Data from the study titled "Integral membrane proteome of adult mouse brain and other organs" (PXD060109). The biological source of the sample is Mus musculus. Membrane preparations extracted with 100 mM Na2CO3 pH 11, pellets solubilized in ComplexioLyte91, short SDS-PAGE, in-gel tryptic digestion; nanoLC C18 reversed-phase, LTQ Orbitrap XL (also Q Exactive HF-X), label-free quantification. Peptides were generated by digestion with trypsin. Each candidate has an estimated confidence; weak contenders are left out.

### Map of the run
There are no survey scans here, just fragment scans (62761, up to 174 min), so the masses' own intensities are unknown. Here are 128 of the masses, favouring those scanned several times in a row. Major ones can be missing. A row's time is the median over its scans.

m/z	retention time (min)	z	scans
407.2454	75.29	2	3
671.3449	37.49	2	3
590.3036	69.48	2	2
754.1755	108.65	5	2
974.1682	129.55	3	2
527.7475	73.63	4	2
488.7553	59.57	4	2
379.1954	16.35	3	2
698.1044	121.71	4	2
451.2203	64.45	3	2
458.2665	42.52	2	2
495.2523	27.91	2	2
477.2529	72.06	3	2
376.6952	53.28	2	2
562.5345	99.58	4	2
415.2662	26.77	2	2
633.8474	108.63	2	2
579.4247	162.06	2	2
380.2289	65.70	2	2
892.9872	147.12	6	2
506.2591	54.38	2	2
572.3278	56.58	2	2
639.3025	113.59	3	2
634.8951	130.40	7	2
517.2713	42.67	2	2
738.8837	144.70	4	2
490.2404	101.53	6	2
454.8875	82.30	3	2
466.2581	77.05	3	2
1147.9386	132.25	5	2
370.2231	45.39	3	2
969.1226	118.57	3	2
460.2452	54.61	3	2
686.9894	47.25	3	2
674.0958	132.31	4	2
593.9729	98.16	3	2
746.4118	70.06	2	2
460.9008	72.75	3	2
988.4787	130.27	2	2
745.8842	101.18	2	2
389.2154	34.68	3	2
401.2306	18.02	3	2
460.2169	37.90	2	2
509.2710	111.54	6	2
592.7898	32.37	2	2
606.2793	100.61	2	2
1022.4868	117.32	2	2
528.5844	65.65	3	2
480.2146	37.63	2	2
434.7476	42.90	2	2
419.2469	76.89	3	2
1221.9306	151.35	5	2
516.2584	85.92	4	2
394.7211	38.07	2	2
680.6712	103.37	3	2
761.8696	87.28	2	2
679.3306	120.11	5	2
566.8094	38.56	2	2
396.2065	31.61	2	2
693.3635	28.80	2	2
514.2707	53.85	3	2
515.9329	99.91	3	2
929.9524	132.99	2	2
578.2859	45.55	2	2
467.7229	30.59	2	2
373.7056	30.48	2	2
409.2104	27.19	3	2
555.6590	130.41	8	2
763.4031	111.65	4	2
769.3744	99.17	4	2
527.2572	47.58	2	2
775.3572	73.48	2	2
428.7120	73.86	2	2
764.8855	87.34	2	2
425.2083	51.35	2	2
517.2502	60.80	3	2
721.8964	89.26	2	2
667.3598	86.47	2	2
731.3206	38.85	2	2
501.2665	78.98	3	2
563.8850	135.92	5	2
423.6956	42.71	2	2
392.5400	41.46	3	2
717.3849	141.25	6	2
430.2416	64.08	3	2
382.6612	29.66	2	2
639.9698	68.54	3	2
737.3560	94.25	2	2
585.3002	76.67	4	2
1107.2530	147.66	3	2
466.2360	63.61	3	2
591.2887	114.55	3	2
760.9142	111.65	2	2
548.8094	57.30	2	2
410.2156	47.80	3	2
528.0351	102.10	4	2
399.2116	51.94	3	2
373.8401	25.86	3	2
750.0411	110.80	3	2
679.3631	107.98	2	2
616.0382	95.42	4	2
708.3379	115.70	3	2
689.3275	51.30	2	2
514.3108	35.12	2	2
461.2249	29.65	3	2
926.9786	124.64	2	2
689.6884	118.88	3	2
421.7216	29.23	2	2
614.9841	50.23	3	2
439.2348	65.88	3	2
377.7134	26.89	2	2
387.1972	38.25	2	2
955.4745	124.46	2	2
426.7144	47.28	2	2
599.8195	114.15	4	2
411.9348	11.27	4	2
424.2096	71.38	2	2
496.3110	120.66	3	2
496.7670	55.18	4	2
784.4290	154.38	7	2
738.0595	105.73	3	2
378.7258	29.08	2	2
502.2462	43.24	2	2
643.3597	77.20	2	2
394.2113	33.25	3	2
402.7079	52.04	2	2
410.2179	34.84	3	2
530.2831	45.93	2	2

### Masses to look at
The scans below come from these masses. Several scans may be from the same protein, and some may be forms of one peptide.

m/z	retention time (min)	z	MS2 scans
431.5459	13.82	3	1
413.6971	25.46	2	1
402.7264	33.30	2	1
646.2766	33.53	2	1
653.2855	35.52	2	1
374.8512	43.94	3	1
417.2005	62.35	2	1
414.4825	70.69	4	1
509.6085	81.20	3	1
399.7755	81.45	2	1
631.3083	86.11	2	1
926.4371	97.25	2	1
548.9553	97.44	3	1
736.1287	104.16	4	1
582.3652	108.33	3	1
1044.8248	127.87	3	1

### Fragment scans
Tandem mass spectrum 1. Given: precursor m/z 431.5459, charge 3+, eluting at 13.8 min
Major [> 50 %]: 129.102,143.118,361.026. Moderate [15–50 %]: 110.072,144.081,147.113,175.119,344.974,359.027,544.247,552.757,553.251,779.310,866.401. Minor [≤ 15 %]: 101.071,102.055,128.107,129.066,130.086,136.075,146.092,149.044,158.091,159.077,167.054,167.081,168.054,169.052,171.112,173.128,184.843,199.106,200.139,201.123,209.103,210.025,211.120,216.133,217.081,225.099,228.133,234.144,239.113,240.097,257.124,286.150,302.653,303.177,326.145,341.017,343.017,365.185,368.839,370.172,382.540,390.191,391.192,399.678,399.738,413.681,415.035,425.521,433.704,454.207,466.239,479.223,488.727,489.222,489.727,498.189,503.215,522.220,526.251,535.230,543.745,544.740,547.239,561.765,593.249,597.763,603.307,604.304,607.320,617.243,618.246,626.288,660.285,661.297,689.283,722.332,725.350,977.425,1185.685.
Annotated peaks:
- 147.11: y1 +K
- 234.14: y2 +S
- 365.19: y3 +M
- 479.22: y4 +N
- 607.32: y5 +K
- 390.19: y7++ +GD
- 866.40: y8 +S
- 433.70: y8++
- 561.77: y10++ +QQ
- 171.11: b2 +AV
- 129.10: y1-H2O
- 130.09: y1-NH3
- 216.13: y2-H2O
- 977.43: y9-NH3
- 488.73: y9-H2O++
- 489.22: y9-NH3++
- 552.76: y10-H2O++
- 553.25: y10-NH3++
- 143.12: a2
- 101.07: Q immonium
- 489.73: y9-NH3++ M+1
Top candidate: AVQQSGDKNMSK
Reliability: secure

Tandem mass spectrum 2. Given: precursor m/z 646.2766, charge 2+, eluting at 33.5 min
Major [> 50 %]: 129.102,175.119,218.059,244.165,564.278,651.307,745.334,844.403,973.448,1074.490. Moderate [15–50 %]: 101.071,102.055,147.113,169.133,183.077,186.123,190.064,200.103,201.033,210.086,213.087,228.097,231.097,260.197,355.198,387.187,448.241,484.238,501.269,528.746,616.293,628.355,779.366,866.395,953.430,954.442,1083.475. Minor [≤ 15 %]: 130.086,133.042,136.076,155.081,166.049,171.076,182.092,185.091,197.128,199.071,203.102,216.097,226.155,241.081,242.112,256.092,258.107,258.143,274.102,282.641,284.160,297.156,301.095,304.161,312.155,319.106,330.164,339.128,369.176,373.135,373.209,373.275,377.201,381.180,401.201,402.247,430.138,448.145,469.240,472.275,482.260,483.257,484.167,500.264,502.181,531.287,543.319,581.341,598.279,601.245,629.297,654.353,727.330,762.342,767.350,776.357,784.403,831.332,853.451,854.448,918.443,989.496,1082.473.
Annotated peaks:
- 147.11: y1 +K
- 244.17: y2 +P
- 373.21: y3 +E
- 501.27: y4 +Q
- 616.29: y5 +D
- 745.33: y6 +E
- 844.40: y7 +V
- 973.45: y8 +E
- 1074.49: y9 +T
- 218.06: b2 +GC[+57.0215]
- 319.11: b3 +T
- 448.15: b4 +E
- 129.10: y1-H2O
- 130.09: y1-NH3
- 226.16: y2-H2O
- 355.20: y3-H2O
- 483.26: y4-H2O
- 484.24: y4-NH3
- 598.28: y5-H2O
- 727.33: y6-H2O
- 528.75: y9-H2O++
- 301.10: b3-H2O
- 430.14: b4-H2O
- 190.06: a2
- 312.16: TEV-H2O internal
- 330.16: TEV internal
- 373.14: EDQ internal
- 502.18: EDQE internal
- 101.07: Q immonium
- 102.06: E immonium
- 133.04: C(cam) immonium
Top candidate: GC[+57.0215]TEVEDQEPK
Reliability: secure
Further peaks fit a co-eluting peptide: AQGKPVSGQESSQSPYER, charge 3, m/z 645.65; its peaks: y1 175.12, b2 200.10, y2 304.16, y4 564.28, b6 581.34, y5 651.31, y6 779.37, b9 853.45, y7 866.40, y8 953.43, y9 1082.47

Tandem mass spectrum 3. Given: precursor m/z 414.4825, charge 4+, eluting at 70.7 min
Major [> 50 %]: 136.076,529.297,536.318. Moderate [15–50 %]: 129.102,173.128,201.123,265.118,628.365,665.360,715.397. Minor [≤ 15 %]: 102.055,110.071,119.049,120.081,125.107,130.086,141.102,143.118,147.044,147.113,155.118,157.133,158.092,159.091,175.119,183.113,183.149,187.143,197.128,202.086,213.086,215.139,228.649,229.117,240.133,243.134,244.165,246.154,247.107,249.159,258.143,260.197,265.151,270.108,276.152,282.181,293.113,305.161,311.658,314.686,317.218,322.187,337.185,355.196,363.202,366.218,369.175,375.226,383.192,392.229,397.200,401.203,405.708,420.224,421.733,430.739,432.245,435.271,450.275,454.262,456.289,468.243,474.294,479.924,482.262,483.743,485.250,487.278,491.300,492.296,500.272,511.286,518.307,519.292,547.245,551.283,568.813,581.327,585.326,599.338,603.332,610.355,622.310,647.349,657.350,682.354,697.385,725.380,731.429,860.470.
Annotated peaks:
- 147.11: y1 +K
- 276.15: y2 +E
- 375.23: y3 +V
- 474.29: y4 +V
- 603.33: y5 +E
- 731.43: y6 +K
- 366.22: y6++
- 860.47: y7 +E
- 430.74: y7++
- 487.28: y8++ +L
- 568.81: y9++ +Y
- 363.20: b3 +KFS
- 420.22: b4 +G
- 519.29: b5 +V
- 682.35: b6 +Y
- 129.10: y1-H2O
- 130.09: y1-NH3
- 258.14: y2-H2O
- 585.33: y5-H2O
- 421.73: y7-H2O++
- 392.23: a4
- 491.30: a5
- 500.27: LEKE internal
- 102.06: E immonium
- 120.08: F immonium
- 136.08: Y immonium
Top candidate: KFSGVYLEKEVVEK
Reliability: secure
Further peaks fit a co-eluting peptide: LSVPDGLK, charge 2, m/z 414.74; its peaks: b2 201.12, y2 260.20, y3 317.22, y4 432.25, y5 529.30, y6 628.37, y7 715.40

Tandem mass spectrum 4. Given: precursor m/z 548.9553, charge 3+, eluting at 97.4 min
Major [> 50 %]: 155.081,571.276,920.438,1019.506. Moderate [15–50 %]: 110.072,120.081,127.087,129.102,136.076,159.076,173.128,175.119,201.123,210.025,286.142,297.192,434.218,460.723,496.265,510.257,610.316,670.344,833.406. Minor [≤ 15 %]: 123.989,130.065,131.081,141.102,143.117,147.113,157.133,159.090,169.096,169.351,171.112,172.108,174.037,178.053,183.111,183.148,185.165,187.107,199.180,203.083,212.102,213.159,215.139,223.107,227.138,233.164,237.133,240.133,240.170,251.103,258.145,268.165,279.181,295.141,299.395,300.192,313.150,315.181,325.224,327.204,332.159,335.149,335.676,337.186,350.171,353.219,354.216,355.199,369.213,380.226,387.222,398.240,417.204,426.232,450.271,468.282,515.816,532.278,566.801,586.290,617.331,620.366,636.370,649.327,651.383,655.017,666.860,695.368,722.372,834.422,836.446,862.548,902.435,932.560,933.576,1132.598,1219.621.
Annotated peaks:
- 175.12: y1 +R
- 335.15: y2 +C[+57.0215]
- 434.22: y3 +V
- 571.28: y4 +H
- 286.14: y4++
- 670.34: y5 +V
- 335.68: y5++
- 833.41: y6 +Y
- 417.20: y6++
- 920.44: y7 +S
- 460.72: y7++
- 1019.51: y8 +V
- 510.26: y8++
- 1132.60: y9 +I
- 566.80: y9++
- 1219.62: y10 +S
- 610.32: y10++
- 666.86: y11++ +I
- 695.37: y12++ +G
- 496.27: y13+++ +P
- 159.08: b2 +TG
- 313.15: b4 +PG
- 426.23: b5 +I
- 902.44: y7-H2O
- 295.14: b4-H2O
- 131.08: a2
- 398.24: a5
- 127.09: GP-CO internal
- 143.12: GI-CO internal
- 155.08: GP internal
- 169.10: VS-H2O internal
- 171.11: GI internal
- 173.13: IS-CO internal
- 183.11: IS-H2O internal
- 185.17: IV-CO internal
- 187.11: VS internal
- 201.12: IS internal
- 212.10: GPG internal
- 213.16: IV internal
- 223.11: SY-CO internal
- 237.13: VH internal
- 240.13: GIS-H2O internal
- 251.10: SY internal
- 258.15: GIS internal
- 268.17: PGI internal
- 300.19: SIV internal
- 332.16: VSY-H2O internal
- 350.17: VSY internal
- 355.20: PGIS internal
- 387.22: SIVS internal
- 468.28: PGISI internal
- 110.07: H immonium
- 136.08: Y immonium
Top candidate: TGPGISIVSYVHVC[+57.0215]R
Reliability: secure

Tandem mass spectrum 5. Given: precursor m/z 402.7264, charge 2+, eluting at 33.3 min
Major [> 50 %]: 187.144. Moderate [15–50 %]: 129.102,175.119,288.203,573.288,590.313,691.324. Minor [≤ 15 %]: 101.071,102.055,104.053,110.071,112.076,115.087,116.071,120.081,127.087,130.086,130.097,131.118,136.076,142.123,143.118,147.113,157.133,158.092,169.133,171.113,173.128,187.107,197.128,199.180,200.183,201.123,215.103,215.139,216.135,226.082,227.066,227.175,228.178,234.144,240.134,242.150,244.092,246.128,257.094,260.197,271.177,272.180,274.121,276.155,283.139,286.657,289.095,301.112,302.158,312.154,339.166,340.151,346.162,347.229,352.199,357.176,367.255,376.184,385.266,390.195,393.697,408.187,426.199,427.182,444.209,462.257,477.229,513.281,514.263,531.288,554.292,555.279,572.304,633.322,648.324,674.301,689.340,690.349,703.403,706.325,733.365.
Annotated peaks:
- 147.11: y1 +K
- 234.14: y2 +S
- 347.23: y3 +I
- 462.26: y4 +D
- 590.31: y5 +Q
- 703.40: y6 +I
- 352.20: y6++
- 215.14: b2 +TI
- 129.10: y1-H2O
- 130.09: y1-NH3
- 216.14: y2-H2O
- 572.30: y5-H2O
- 573.29: y5-NH3
- 286.66: y5-H2O++
- 197.13: b2-H2O
- 187.14: a2
- 173.13: IS-CO internal
- 201.12: IS internal
- 242.15: IQ internal
- 244.09: QD internal
- 357.18: IQD internal
- 444.21: QDIS internal
- 101.07: Q immonium
Top candidate: TIQDISK
Reliability: secure

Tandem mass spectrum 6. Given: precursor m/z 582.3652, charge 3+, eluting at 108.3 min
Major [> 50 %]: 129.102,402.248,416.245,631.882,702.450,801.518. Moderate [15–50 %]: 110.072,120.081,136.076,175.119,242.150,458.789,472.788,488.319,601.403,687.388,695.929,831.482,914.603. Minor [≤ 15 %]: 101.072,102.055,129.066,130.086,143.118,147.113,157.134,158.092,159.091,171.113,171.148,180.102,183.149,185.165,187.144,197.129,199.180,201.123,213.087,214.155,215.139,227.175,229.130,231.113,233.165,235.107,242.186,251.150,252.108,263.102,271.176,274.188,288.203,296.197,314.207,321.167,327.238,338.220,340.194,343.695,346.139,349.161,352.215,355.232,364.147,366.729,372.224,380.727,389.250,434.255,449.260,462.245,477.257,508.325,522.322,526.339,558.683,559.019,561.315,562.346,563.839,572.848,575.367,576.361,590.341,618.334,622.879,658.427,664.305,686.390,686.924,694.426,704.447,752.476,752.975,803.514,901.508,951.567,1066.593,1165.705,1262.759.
Annotated peaks:
- 175.12: y1 +R
- 288.20: y2 +L
- 389.25: y3 +T
- 488.32: y4 +V
- 601.40: y5 +L
- 702.45: y6 +T
- 801.52: y7 +V
- 914.60: y8 +L
- 526.34: y9++ +H
- 1165.71: y11 +GG
- 1262.76: y12 +P
- 631.88: y12++
- 695.93: y13++ +K
- 752.48: y14++ +L
- 558.68: y16+++ +GL
- 129.07: b2 +AG
- 242.15: b3 +L
- 355.23: b4 +L
- 694.43: b8
- 831.48: b9 +H
- 416.25: b9++
- 472.79: b10++ +L
- 522.32: b11++ +V
- 572.85: b12++ +T
- 158.09: y1-NH3
- 271.18: y2-NH3
- 372.22: y3-NH3
- 622.88: y12-H2O++
- 686.92: y13-H2O++
- 233.17: b5-H2O++
- 563.84: b12-H2O++
- 101.07: a2
- 214.16: a3
- 327.24: a4
- 576.36: p-H2O+++
- 143.12: GL-CO internal
- 171.11: GL internal
- 187.14: TL-CO internal
- 197.13: TL-H2O internal
- 199.18: LL-CO internal
- 201.12: VT internal
- 215.14: TL internal
- 227.18: LL internal
- 242.19: LK internal
- 251.15: HL internal
- 252.11: GGH internal
- 296.20: LVT-H2O internal
- 314.21: LVT internal
- 349.16: PGGH internal
- 462.25: PGGHL internal
- 561.32: PGGHLV internal
- 110.07: H immonium
- 559.02: y16+++ M+1
- 752.98: y14++ M+1
Top candidate: AGLLKPGGHLVTLVTLR
Reliability: secure

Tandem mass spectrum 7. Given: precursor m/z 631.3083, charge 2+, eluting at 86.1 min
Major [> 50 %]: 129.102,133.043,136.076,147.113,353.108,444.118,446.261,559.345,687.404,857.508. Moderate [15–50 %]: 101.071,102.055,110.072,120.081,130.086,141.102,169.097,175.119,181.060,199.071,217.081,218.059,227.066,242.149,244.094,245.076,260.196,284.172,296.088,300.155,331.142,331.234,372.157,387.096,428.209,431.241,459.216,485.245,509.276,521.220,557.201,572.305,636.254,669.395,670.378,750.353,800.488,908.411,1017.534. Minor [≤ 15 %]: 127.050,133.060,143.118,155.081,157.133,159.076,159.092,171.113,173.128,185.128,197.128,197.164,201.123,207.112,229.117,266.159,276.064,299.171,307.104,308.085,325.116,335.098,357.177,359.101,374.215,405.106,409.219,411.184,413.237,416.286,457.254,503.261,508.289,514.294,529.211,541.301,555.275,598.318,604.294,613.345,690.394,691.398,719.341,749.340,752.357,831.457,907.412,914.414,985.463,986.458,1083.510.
Annotated peaks:
- 147.11: y1 +K
- 260.20: y2 +L
- 331.23: y3 +A
- 446.26: y4 +D
- 559.35: y5 +L
- 687.40: y6 +Q
- 800.49: y7 +L
- 857.51: y8 +G
- 1017.53: y9 +C[+57.0215]
- 509.28: y9++
- 245.08: b2 +ED
- 405.11: b3 +C[+57.0215]
- 129.10: y1-H2O
- 130.09: y1-NH3
- 669.40: y6-H2O
- 670.38: y6-NH3
- 227.07: b2-H2O
- 387.10: b3-H2O
- 444.12: b4-H2O
- 557.20: b5-H2O
- 102.06: a1
- 217.08: a2
- 299.17: GLQ internal
- 300.16: LDA internal
- 331.14: C[+57.0215]GL internal
- 357.18: QLD internal
- 413.24: LDAL internal
- 101.07: Q immonium
- 133.04: C(cam) immonium
Top candidate: EDC[+57.0215]GLQLDALK
Reliability: secure

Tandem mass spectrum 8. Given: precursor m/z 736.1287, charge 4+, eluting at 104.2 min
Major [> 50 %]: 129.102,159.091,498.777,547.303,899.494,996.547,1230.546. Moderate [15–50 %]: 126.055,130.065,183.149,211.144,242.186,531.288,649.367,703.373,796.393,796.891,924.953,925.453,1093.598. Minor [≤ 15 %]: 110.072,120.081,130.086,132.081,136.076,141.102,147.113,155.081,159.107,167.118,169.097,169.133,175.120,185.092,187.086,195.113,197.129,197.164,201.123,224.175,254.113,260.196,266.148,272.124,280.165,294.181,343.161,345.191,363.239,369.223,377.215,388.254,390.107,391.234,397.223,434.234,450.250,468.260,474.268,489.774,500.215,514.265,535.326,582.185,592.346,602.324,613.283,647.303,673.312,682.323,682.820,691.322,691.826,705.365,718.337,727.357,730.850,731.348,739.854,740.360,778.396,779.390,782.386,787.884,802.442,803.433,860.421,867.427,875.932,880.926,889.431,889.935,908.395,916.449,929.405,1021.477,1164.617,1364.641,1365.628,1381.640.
Annotated peaks:
- 175.12: y1 +R
- 377.22: y3 +TT
- 434.23: y4 +G
- 531.29: y5 +P
- 266.15: y5++
- 602.32: y6 +A
- 703.37: y7 +T
- 802.44: y8 +V
- 899.49: y9 +P
- 450.25: y9++
- 996.55: y10 +P
- 498.78: y10++
- 1093.60: y11 +P
- 547.30: y11++
- 129.10: b2++ +KK
- 908.40: b7
- 1021.48: b8 +L
- 1381.64: b12
- 691.32: b12++
- 739.85: b13++ +P
- 796.39: b14++ +L
- 889.43: b15++ +W
- 924.95: b16++ +A
- 514.27: y5-NH3
- 489.77: y10-H2O++
- 682.32: b12-H2O++
- 730.85: b13-H2O++
- 787.88: b14-NH3++
- 880.93: b15-NH3++
- 141.10: AP-CO internal
- 155.08: PG internal
- 167.12: PP-CO internal
- 169.10: AP internal
- 169.13: PV-CO internal
- 183.15: PL-CO internal
- 195.11: PP internal
- 197.13: PV internal
- 201.12: LS internal
- 211.14: PL internal
- 294.18: PPV internal
- 343.16: NDL internal
- 390.11: C[+57.0215]ND internal
- 391.23: PPPV internal
- 397.22: PLW internal
- 468.26: APLW internal
- 120.08: F immonium
- 159.09: W immonium
- 682.82: b12-H2O++ M+1
- 691.83: b12++ M+1
- 731.35: b13-H2O++ M+1
- 740.36: b13++ M+1
- 796.89: b14++ M+1
- 889.94: b15++ M+1
- 925.45: b16++ M+1
Top candidate: KKDFC[+57.0215]NDLSTTAPLWAPPPVTAPGTTR
Reliability: secure

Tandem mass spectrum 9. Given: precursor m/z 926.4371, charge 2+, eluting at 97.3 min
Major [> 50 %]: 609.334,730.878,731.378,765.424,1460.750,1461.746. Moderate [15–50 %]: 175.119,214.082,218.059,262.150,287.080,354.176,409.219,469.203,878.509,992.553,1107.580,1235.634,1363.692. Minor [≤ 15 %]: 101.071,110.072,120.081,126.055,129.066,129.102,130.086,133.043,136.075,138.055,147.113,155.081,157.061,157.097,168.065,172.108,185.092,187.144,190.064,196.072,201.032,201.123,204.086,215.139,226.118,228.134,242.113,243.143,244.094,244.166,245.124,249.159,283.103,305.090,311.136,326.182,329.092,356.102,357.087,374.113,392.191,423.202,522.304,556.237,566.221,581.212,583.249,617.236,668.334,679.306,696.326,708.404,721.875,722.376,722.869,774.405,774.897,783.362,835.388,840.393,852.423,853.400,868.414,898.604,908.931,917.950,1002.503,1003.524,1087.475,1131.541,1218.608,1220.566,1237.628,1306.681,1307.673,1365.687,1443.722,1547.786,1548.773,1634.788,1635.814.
Annotated peaks:
- 175.12: y1 +R
- 262.15: y2 +S
- 409.22: y3 +F
- 522.30: y4 +I
- 609.33: y5 +S
- 708.40: y6 +V
- 765.42: y7 +G
- 878.51: y8 +I
- 992.55: y9 +N
- 1107.58: y10 +D
- 1235.63: y11 +Q
- 1306.68: y12 +A
- 1363.69: y13 +G
- 1460.75: y14 +P
- 730.88: y14++
- 1547.79: y15 +S
- 218.06: b2 +GC[+57.0215]
- 305.09: b3 +S
- 617.24: b7
- 245.12: y2-NH3
- 392.19: y3-NH3
- 1218.61: y11-NH3
- 1443.72: y14-NH3
- 721.88: y14-H2O++
- 287.08: b3-H2O
- 374.11: b4-H2O
- 190.06: a2
- 129.07: GA internal
- 129.10: GV-CO internal
- 155.08: PG internal
- 157.10: GV internal
- 185.09: SP internal
- 201.12: SI internal
- 226.12: PGA internal
- 228.13: NI internal
- 242.11: SPG internal
- 244.09: QD internal
- 354.18: PGAQ internal
- 469.20: PGAQD internal
- 583.25: PGAQDN internal
- 101.07: Q immonium
- 120.08: F immonium
- 133.04: C(cam) immonium
- 731.38: y14++ M+1
- 1307.67: y12 M+1
- 1461.75: y14 M+1
Top candidate: GC[+57.0215]SSPGAQDNIGVSIFSR
Reliability: secure

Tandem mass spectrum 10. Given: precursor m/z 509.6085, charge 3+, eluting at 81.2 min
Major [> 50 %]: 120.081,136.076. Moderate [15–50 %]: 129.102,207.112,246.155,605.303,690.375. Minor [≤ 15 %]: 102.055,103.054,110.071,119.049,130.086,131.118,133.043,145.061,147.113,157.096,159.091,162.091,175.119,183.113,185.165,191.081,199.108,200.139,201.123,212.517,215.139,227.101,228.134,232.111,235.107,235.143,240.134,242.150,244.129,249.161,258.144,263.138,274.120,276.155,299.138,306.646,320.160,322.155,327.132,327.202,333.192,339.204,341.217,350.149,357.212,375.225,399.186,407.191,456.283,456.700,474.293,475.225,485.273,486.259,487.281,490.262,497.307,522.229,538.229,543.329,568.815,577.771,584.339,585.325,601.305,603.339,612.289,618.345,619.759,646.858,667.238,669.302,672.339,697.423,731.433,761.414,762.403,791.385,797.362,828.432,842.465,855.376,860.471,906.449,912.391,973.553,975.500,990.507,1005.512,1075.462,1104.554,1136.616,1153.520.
Against scan 3, this peptide measures about 128.10 Da lighter. Recurring here: that scan's y2, y3, y4, y5, y6, y7, y8++ and y9++. Moved by the same mass: that scan's b3 to 235.11 (b2 here).
Annotated peaks:
- 147.11: y1 +K
- 276.16: y2 +E
- 375.23: y3 +V
- 474.29: y4 +V
- 603.34: y5 +E
- 731.43: y6 +K
- 860.47: y7 +E
- 973.55: y8 +L
- 487.28: y8++
- 1136.62: y9 +Y
- 568.82: y9++
- 618.35: y10++ +V
- 646.86: y11++ +G
- 690.38: y12++ +S
- 235.11: b2 +FS
- 129.10: y1-H2O
- 130.09: y1-NH3
- 258.14: y2-H2O
- 357.21: y3-H2O
- 456.28: y4-H2O
- 585.33: y5-H2O
- 842.47: y7-H2O
- 274.12: b3-H2O
- 207.11: a2
- 145.06: SG internal
- 157.10: GV internal
- 235.14: VY-CO internal
- 263.14: VY internal
- 320.16: GVY internal
- 407.19: SGVY internal
- 486.26: EKEV internal
- 102.06: E immonium
- 120.08: F immonium
- 136.08: Y immonium
Top candidate: FSGVYLEKEVVEK
Reliability: secure
Further peaks fit a co-eluting peptide: DKLVGAIVYYDGQHNDAR, charge 4, m/z 509.26; its peaks: y1 175.12, b2 244.13, y2 246.16, y4 475.23, b6 584.34, y5 612.29, b7 697.42, y7 797.36, y8 912.39

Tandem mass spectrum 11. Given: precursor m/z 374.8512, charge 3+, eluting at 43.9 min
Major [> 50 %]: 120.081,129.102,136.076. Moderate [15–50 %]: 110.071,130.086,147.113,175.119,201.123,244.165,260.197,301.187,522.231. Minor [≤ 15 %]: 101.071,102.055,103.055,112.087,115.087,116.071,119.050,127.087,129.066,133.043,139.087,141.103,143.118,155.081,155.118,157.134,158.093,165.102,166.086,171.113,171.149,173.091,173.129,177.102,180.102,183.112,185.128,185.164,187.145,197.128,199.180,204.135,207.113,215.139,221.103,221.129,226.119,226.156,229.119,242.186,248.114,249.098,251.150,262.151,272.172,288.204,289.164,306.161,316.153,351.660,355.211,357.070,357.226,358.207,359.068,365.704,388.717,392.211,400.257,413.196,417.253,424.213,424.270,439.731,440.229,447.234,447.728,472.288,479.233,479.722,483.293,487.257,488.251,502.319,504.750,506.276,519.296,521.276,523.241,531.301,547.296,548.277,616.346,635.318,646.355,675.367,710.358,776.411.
Annotated peaks:
- 147.11: y1 +K
- 244.17: y2 +P
- 301.19: y3 +G
- 400.26: y4 +V
- 547.30: y5 +M[+15.9949]
- 710.36: y6 +Y
- 424.21: y7++ +H
- 413.20: b3 +FQH
- 129.10: y1-H2O
- 130.09: y1-NH3
- 226.16: y2-H2O
- 483.29: y5-CH4SO
- 646.36: y6-CH4SO
- 392.21: y7-CH4SO++
- 479.72: b8-H2O++
- 101.07: Q immonium
- 110.07: H immonium
- 120.08: F immonium
- 136.08: Y immonium
Top candidate: FQHYM[+15.9949]VGPK
Reliability: secure

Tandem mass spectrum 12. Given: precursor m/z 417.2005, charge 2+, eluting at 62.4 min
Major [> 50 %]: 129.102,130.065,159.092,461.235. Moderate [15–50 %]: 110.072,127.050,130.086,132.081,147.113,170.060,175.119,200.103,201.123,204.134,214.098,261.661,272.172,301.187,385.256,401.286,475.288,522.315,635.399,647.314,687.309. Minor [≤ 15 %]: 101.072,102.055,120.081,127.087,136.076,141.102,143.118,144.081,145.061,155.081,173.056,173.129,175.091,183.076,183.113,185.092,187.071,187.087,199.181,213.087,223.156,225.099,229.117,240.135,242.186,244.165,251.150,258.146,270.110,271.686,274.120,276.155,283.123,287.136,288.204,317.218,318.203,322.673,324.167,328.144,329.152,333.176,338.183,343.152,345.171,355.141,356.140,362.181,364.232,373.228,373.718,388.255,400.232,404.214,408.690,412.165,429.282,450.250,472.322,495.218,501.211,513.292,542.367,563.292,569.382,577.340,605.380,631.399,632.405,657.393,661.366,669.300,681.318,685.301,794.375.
Annotated peaks:
- 147.11: y1 +K
- 276.16: y2 +E
- 333.18: y3 +G
- 404.21: y4 +A
- 461.24: y5 +G
- 647.31: y6 +W
- 129.10: y1-H2O
- 130.09: y1-NH3
- 258.15: y2-H2O
- 345.17: a2
- 408.69: p-NH3++
- 102.06: E immonium
- 159.09: W immonium
Top candidate: WWGAGEK
Reliability: secure
Further peaks fit a co-eluting peptide: GDWSALGK, charge 2, m/z 417.21; its peaks: b2 173.06, y2 204.13, y3 317.22, y4 388.26, y5 475.29, y6 661.37, b7 687.31

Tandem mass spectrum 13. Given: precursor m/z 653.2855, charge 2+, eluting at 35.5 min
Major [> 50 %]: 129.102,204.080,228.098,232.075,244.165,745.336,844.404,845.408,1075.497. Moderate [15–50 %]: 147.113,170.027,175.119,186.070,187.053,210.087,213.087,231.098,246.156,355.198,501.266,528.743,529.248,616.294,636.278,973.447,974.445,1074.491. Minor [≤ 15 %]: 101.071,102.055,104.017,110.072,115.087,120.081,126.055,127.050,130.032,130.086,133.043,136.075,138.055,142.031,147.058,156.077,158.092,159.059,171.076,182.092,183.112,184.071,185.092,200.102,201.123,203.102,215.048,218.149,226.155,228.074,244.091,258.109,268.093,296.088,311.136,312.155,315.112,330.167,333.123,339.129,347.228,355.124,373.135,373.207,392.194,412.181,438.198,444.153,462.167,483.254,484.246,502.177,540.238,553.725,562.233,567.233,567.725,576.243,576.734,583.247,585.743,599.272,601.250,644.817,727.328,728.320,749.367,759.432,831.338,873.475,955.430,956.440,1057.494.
Against scan 2, the neutral mass is about 14.02 Da heavier. Recurring here: scan 2's y2, y3, y4, y5, y6, y7, y8 and y9. Shifted by that mass: that scan's b2 to 232.08, b3 to 333.12, b4 to 462.17.
Annotated peaks:
- 147.11: y1 +K
- 244.17: y2 +P
- 373.21: y3 +E
- 501.27: y4 +Q
- 616.29: y5 +D
- 745.34: y6 +E
- 844.40: y7 +V
- 973.45: y8 +E
- 1074.49: y9 +T
- 232.08: b2 +GC[+71.0371]
- 333.12: b3 +T
- 462.17: b4 +E
- 129.10: y1-H2O
- 130.09: y1-NH3
- 226.16: y2-H2O
- 355.20: y3-H2O
- 483.25: y4-H2O
- 599.27: y5-NH3
- 727.33: y6-H2O
- 955.43: y8-H2O
- 528.74: y9-H2O++
- 315.11: b3-H2O
- 444.15: b4-H2O
- 204.08: a2
- 203.10: TE-CO internal
- 213.09: TE-H2O internal
- 231.10: TE internal
- 244.09: DQ internal
- 258.11: QE internal
- 312.16: TEV-H2O internal
- 330.17: TEV internal
- 355.12: EDQ-H2O internal
- 373.14: EDQ internal
- 502.18: EDQE internal
- 101.07: Q immonium
- 102.06: E immonium
- 845.41: y7 M+1
- 974.45: y8 M+1
Top candidate: GC[+71.0371]TEVEDQEPK
Reliability: favoured

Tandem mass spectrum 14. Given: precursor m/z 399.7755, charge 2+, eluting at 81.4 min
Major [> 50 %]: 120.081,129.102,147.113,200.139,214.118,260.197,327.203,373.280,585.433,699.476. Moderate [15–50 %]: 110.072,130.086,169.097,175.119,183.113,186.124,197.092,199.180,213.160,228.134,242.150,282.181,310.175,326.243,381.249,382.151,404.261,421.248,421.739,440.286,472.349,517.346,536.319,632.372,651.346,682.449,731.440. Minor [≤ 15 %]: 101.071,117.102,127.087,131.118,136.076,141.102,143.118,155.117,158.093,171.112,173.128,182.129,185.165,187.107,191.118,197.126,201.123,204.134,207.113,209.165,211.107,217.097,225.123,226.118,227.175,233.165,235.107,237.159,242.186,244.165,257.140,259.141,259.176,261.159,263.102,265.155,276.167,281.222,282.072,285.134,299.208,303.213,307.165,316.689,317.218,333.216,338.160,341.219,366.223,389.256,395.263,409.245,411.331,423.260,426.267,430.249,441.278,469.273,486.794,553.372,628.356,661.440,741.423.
Annotated peaks:
- 147.11: y1 +K
- 260.20: y2 +I
- 373.28: y3 +I
- 472.35: y4 +V
- 585.43: y5 +L
- 699.48: y6 +N
- 214.12: b2 +VN
- 327.20: b3 +L
- 426.27: b4 +V
- 129.10: y1-H2O
- 130.09: y1-NH3
- 242.19: y2-H2O
- 682.45: y6-NH3
- 197.09: b2-NH3
- 310.18: b3-NH3
- 409.25: b4-NH3
- 186.12: a2
- 299.21: a3
- 326.24: LVI internal
- 440.29: NLVI internal
Top candidate: VNLVIIK
Reliability: secure
Further peaks fit a co-eluting peptide: NLLQVDLTKR, charge 3, m/z 400.57; its peaks: y1 175.12, b2 228.13, y2 303.21, b3 341.22, y3 404.26, b4 469.27, y4 517.35, y5 632.37, y6 731.44

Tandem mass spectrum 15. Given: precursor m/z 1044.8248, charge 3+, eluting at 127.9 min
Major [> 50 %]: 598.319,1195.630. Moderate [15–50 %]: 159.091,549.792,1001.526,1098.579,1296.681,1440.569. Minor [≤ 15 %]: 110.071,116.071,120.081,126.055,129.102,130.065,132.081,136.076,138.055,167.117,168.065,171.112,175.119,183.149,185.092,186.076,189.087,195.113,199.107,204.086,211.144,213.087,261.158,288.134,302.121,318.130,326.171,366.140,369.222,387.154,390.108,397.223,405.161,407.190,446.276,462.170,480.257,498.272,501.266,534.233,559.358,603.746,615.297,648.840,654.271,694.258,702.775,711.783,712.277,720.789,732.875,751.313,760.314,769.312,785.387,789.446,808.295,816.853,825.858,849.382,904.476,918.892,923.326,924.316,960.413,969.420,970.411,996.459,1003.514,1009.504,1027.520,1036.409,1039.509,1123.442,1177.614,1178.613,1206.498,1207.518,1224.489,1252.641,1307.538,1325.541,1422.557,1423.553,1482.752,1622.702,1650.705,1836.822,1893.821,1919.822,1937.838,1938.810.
Annotated peaks:
- 175.12: y1 +R
- 446.28: y4 +GTL
- 559.36: y5 +L
- 789.45: y7 +TE
- 904.48: y8 +D
- 1001.53: y9 +P
- 501.27: y9++
- 1098.58: y10 +P
- 549.79: y10++
- 1195.63: y11 +P
- 598.32: y11++
- 1296.68: y12 +T
- 648.84: y12++
- 1482.75: y13 +W
- 534.23: b4
- 694.26: b5 +C[+57.0215]
- 808.30: b6 +N
- 923.33: b7 +D
- 462.17: b7++
- 1036.41: b8 +L
- 1123.44: b9 +S
- 1224.49: b10 +T
- 1325.54: b11 +T
- 1440.57: b12 +D
- 720.79: b12++
- 769.31: b13++ +P
- 1650.71: b14 +L
- 825.86: b14++
- 918.89: b15++ +W
- 1937.84: b16 +T
- 969.42: b16++
- 1177.61: y11-H2O
- 1178.61: y11-NH3
- 732.88: y13-H2O++
- 1206.50: b10-H2O
- 603.75: b10-H2O++
- 1307.54: b11-H2O
- 654.27: b11-H2O++
- 1422.56: b12-H2O
- 1423.55: b12-NH3
- 711.78: b12-H2O++
- 712.28: b12-NH3++
- 760.31: b13-H2O++
- 816.85: b14-H2O++
- 1919.82: b16-H2O
- 960.41: b16-H2O++
- 1622.70: a14
- 167.12: PP-CO internal
- 171.11: LG internal
- 183.15: PL-CO internal
- 185.09: DP-CO internal
- 189.09: ST internal
- 195.11: PP internal
- 199.11: TP internal
- 211.14: PL internal
- 213.09: DP internal
- 288.13: WT internal
- 318.13: TTD internal
- 326.17: DPL internal
- 390.11: C[+57.0215]ND internal
- 397.22: PLW internal
- 405.16: STTD internal
- 407.19: PPPD internal
- 498.27: PLWT internal
- 120.08: F immonium
- 159.09: W immonium
Top candidate: DRDFC[+57.0215]NDLSTTDPLWTPPPDTELGTLR
Reliability: secure

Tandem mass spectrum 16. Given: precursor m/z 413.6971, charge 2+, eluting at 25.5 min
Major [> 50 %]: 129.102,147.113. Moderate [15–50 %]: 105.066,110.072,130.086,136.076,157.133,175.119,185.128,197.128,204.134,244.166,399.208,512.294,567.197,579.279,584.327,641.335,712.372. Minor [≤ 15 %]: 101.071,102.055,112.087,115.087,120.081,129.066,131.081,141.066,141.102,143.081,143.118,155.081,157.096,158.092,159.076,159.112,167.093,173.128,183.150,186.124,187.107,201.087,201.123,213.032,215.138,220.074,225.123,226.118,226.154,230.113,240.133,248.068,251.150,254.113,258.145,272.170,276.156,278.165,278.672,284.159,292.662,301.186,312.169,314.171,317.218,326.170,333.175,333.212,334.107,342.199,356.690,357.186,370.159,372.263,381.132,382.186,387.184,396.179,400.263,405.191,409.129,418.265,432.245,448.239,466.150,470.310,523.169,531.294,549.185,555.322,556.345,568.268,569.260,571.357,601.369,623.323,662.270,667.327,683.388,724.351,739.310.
Annotated peaks:
- 147.11: y1 +K
- 418.27: y4 +GTL
- 555.32: y5 +H
- 278.17: y5++
- 683.39: y6 +Q
- 342.20: y6++
- 409.13: b3 +C[+39.9949]QH
- 466.15: b4 +G
- 567.20: b5 +T
- 129.10: y1-H2O
- 130.09: y1-NH3
- 201.12: y4-NH3++
- 549.19: b5-H2O
- 662.27: b6-H2O
- 381.13: a3
- 101.07: Q immonium
- 110.07: H immonium
Top candidate: C[+39.9949]QHGTLK
Reliability: probable

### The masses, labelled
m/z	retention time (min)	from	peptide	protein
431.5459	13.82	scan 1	AVQQSGDKNMSK	UPF0729 protein C18orf32 homolog (Q91WE4)
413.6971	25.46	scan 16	C[+39.9949]QHGTLK	Cd177
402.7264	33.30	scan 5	TIQDISK	Cd177
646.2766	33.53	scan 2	GC[+57.0215]TEVEDQEPK	Cd177
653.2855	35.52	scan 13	GC[+71.0371]TEVEDQEPK (uncertain)	Cd177, if the peptide is right
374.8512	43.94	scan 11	FQHYM[+15.9949]VGPK	Inmt
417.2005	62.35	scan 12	WWGAGEK	Cd177
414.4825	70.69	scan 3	KFSGVYLEKEVVEK	Inmt
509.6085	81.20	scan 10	FSGVYLEKEVVEK	Inmt
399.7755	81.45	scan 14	VNLVIIK	Cd177
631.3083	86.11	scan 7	EDC[+57.0215]GLQLDALK	Cd177
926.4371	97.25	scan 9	GC[+57.0215]SSPGAQDNIGVSIFSR	Cd177
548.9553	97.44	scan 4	TGPGISIVSYVHVC[+57.0215]R	Cd177
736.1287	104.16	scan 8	KKDFC[+57.0215]NDLSTTAPLWAPPPVTAPGTTR	Cd177
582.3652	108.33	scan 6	AGLLKPGGHLVTLVTLR	Inmt
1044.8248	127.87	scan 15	DRDFC[+57.0215]NDLSTTDPLWTPPPDTELGTLR	Cd177

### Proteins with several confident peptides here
- Scans 2, 4, 5, 7, 8, 9, 12, 14, 15 and 16: 10 peptides of CD177 antigen (Cd177, Q8R2S8). These scans cover residues 42-48, 69-86, 280-321, 391-415, 484-510 and 644-661 of its 817 residues. Scan 13 may belong here too.
- Scans 3, 6, 10 and 11: 4 peptides of Indolethylamine N-methyltransferase (Inmt, P40936). These scans cover residues 185-224 of its 264 residues.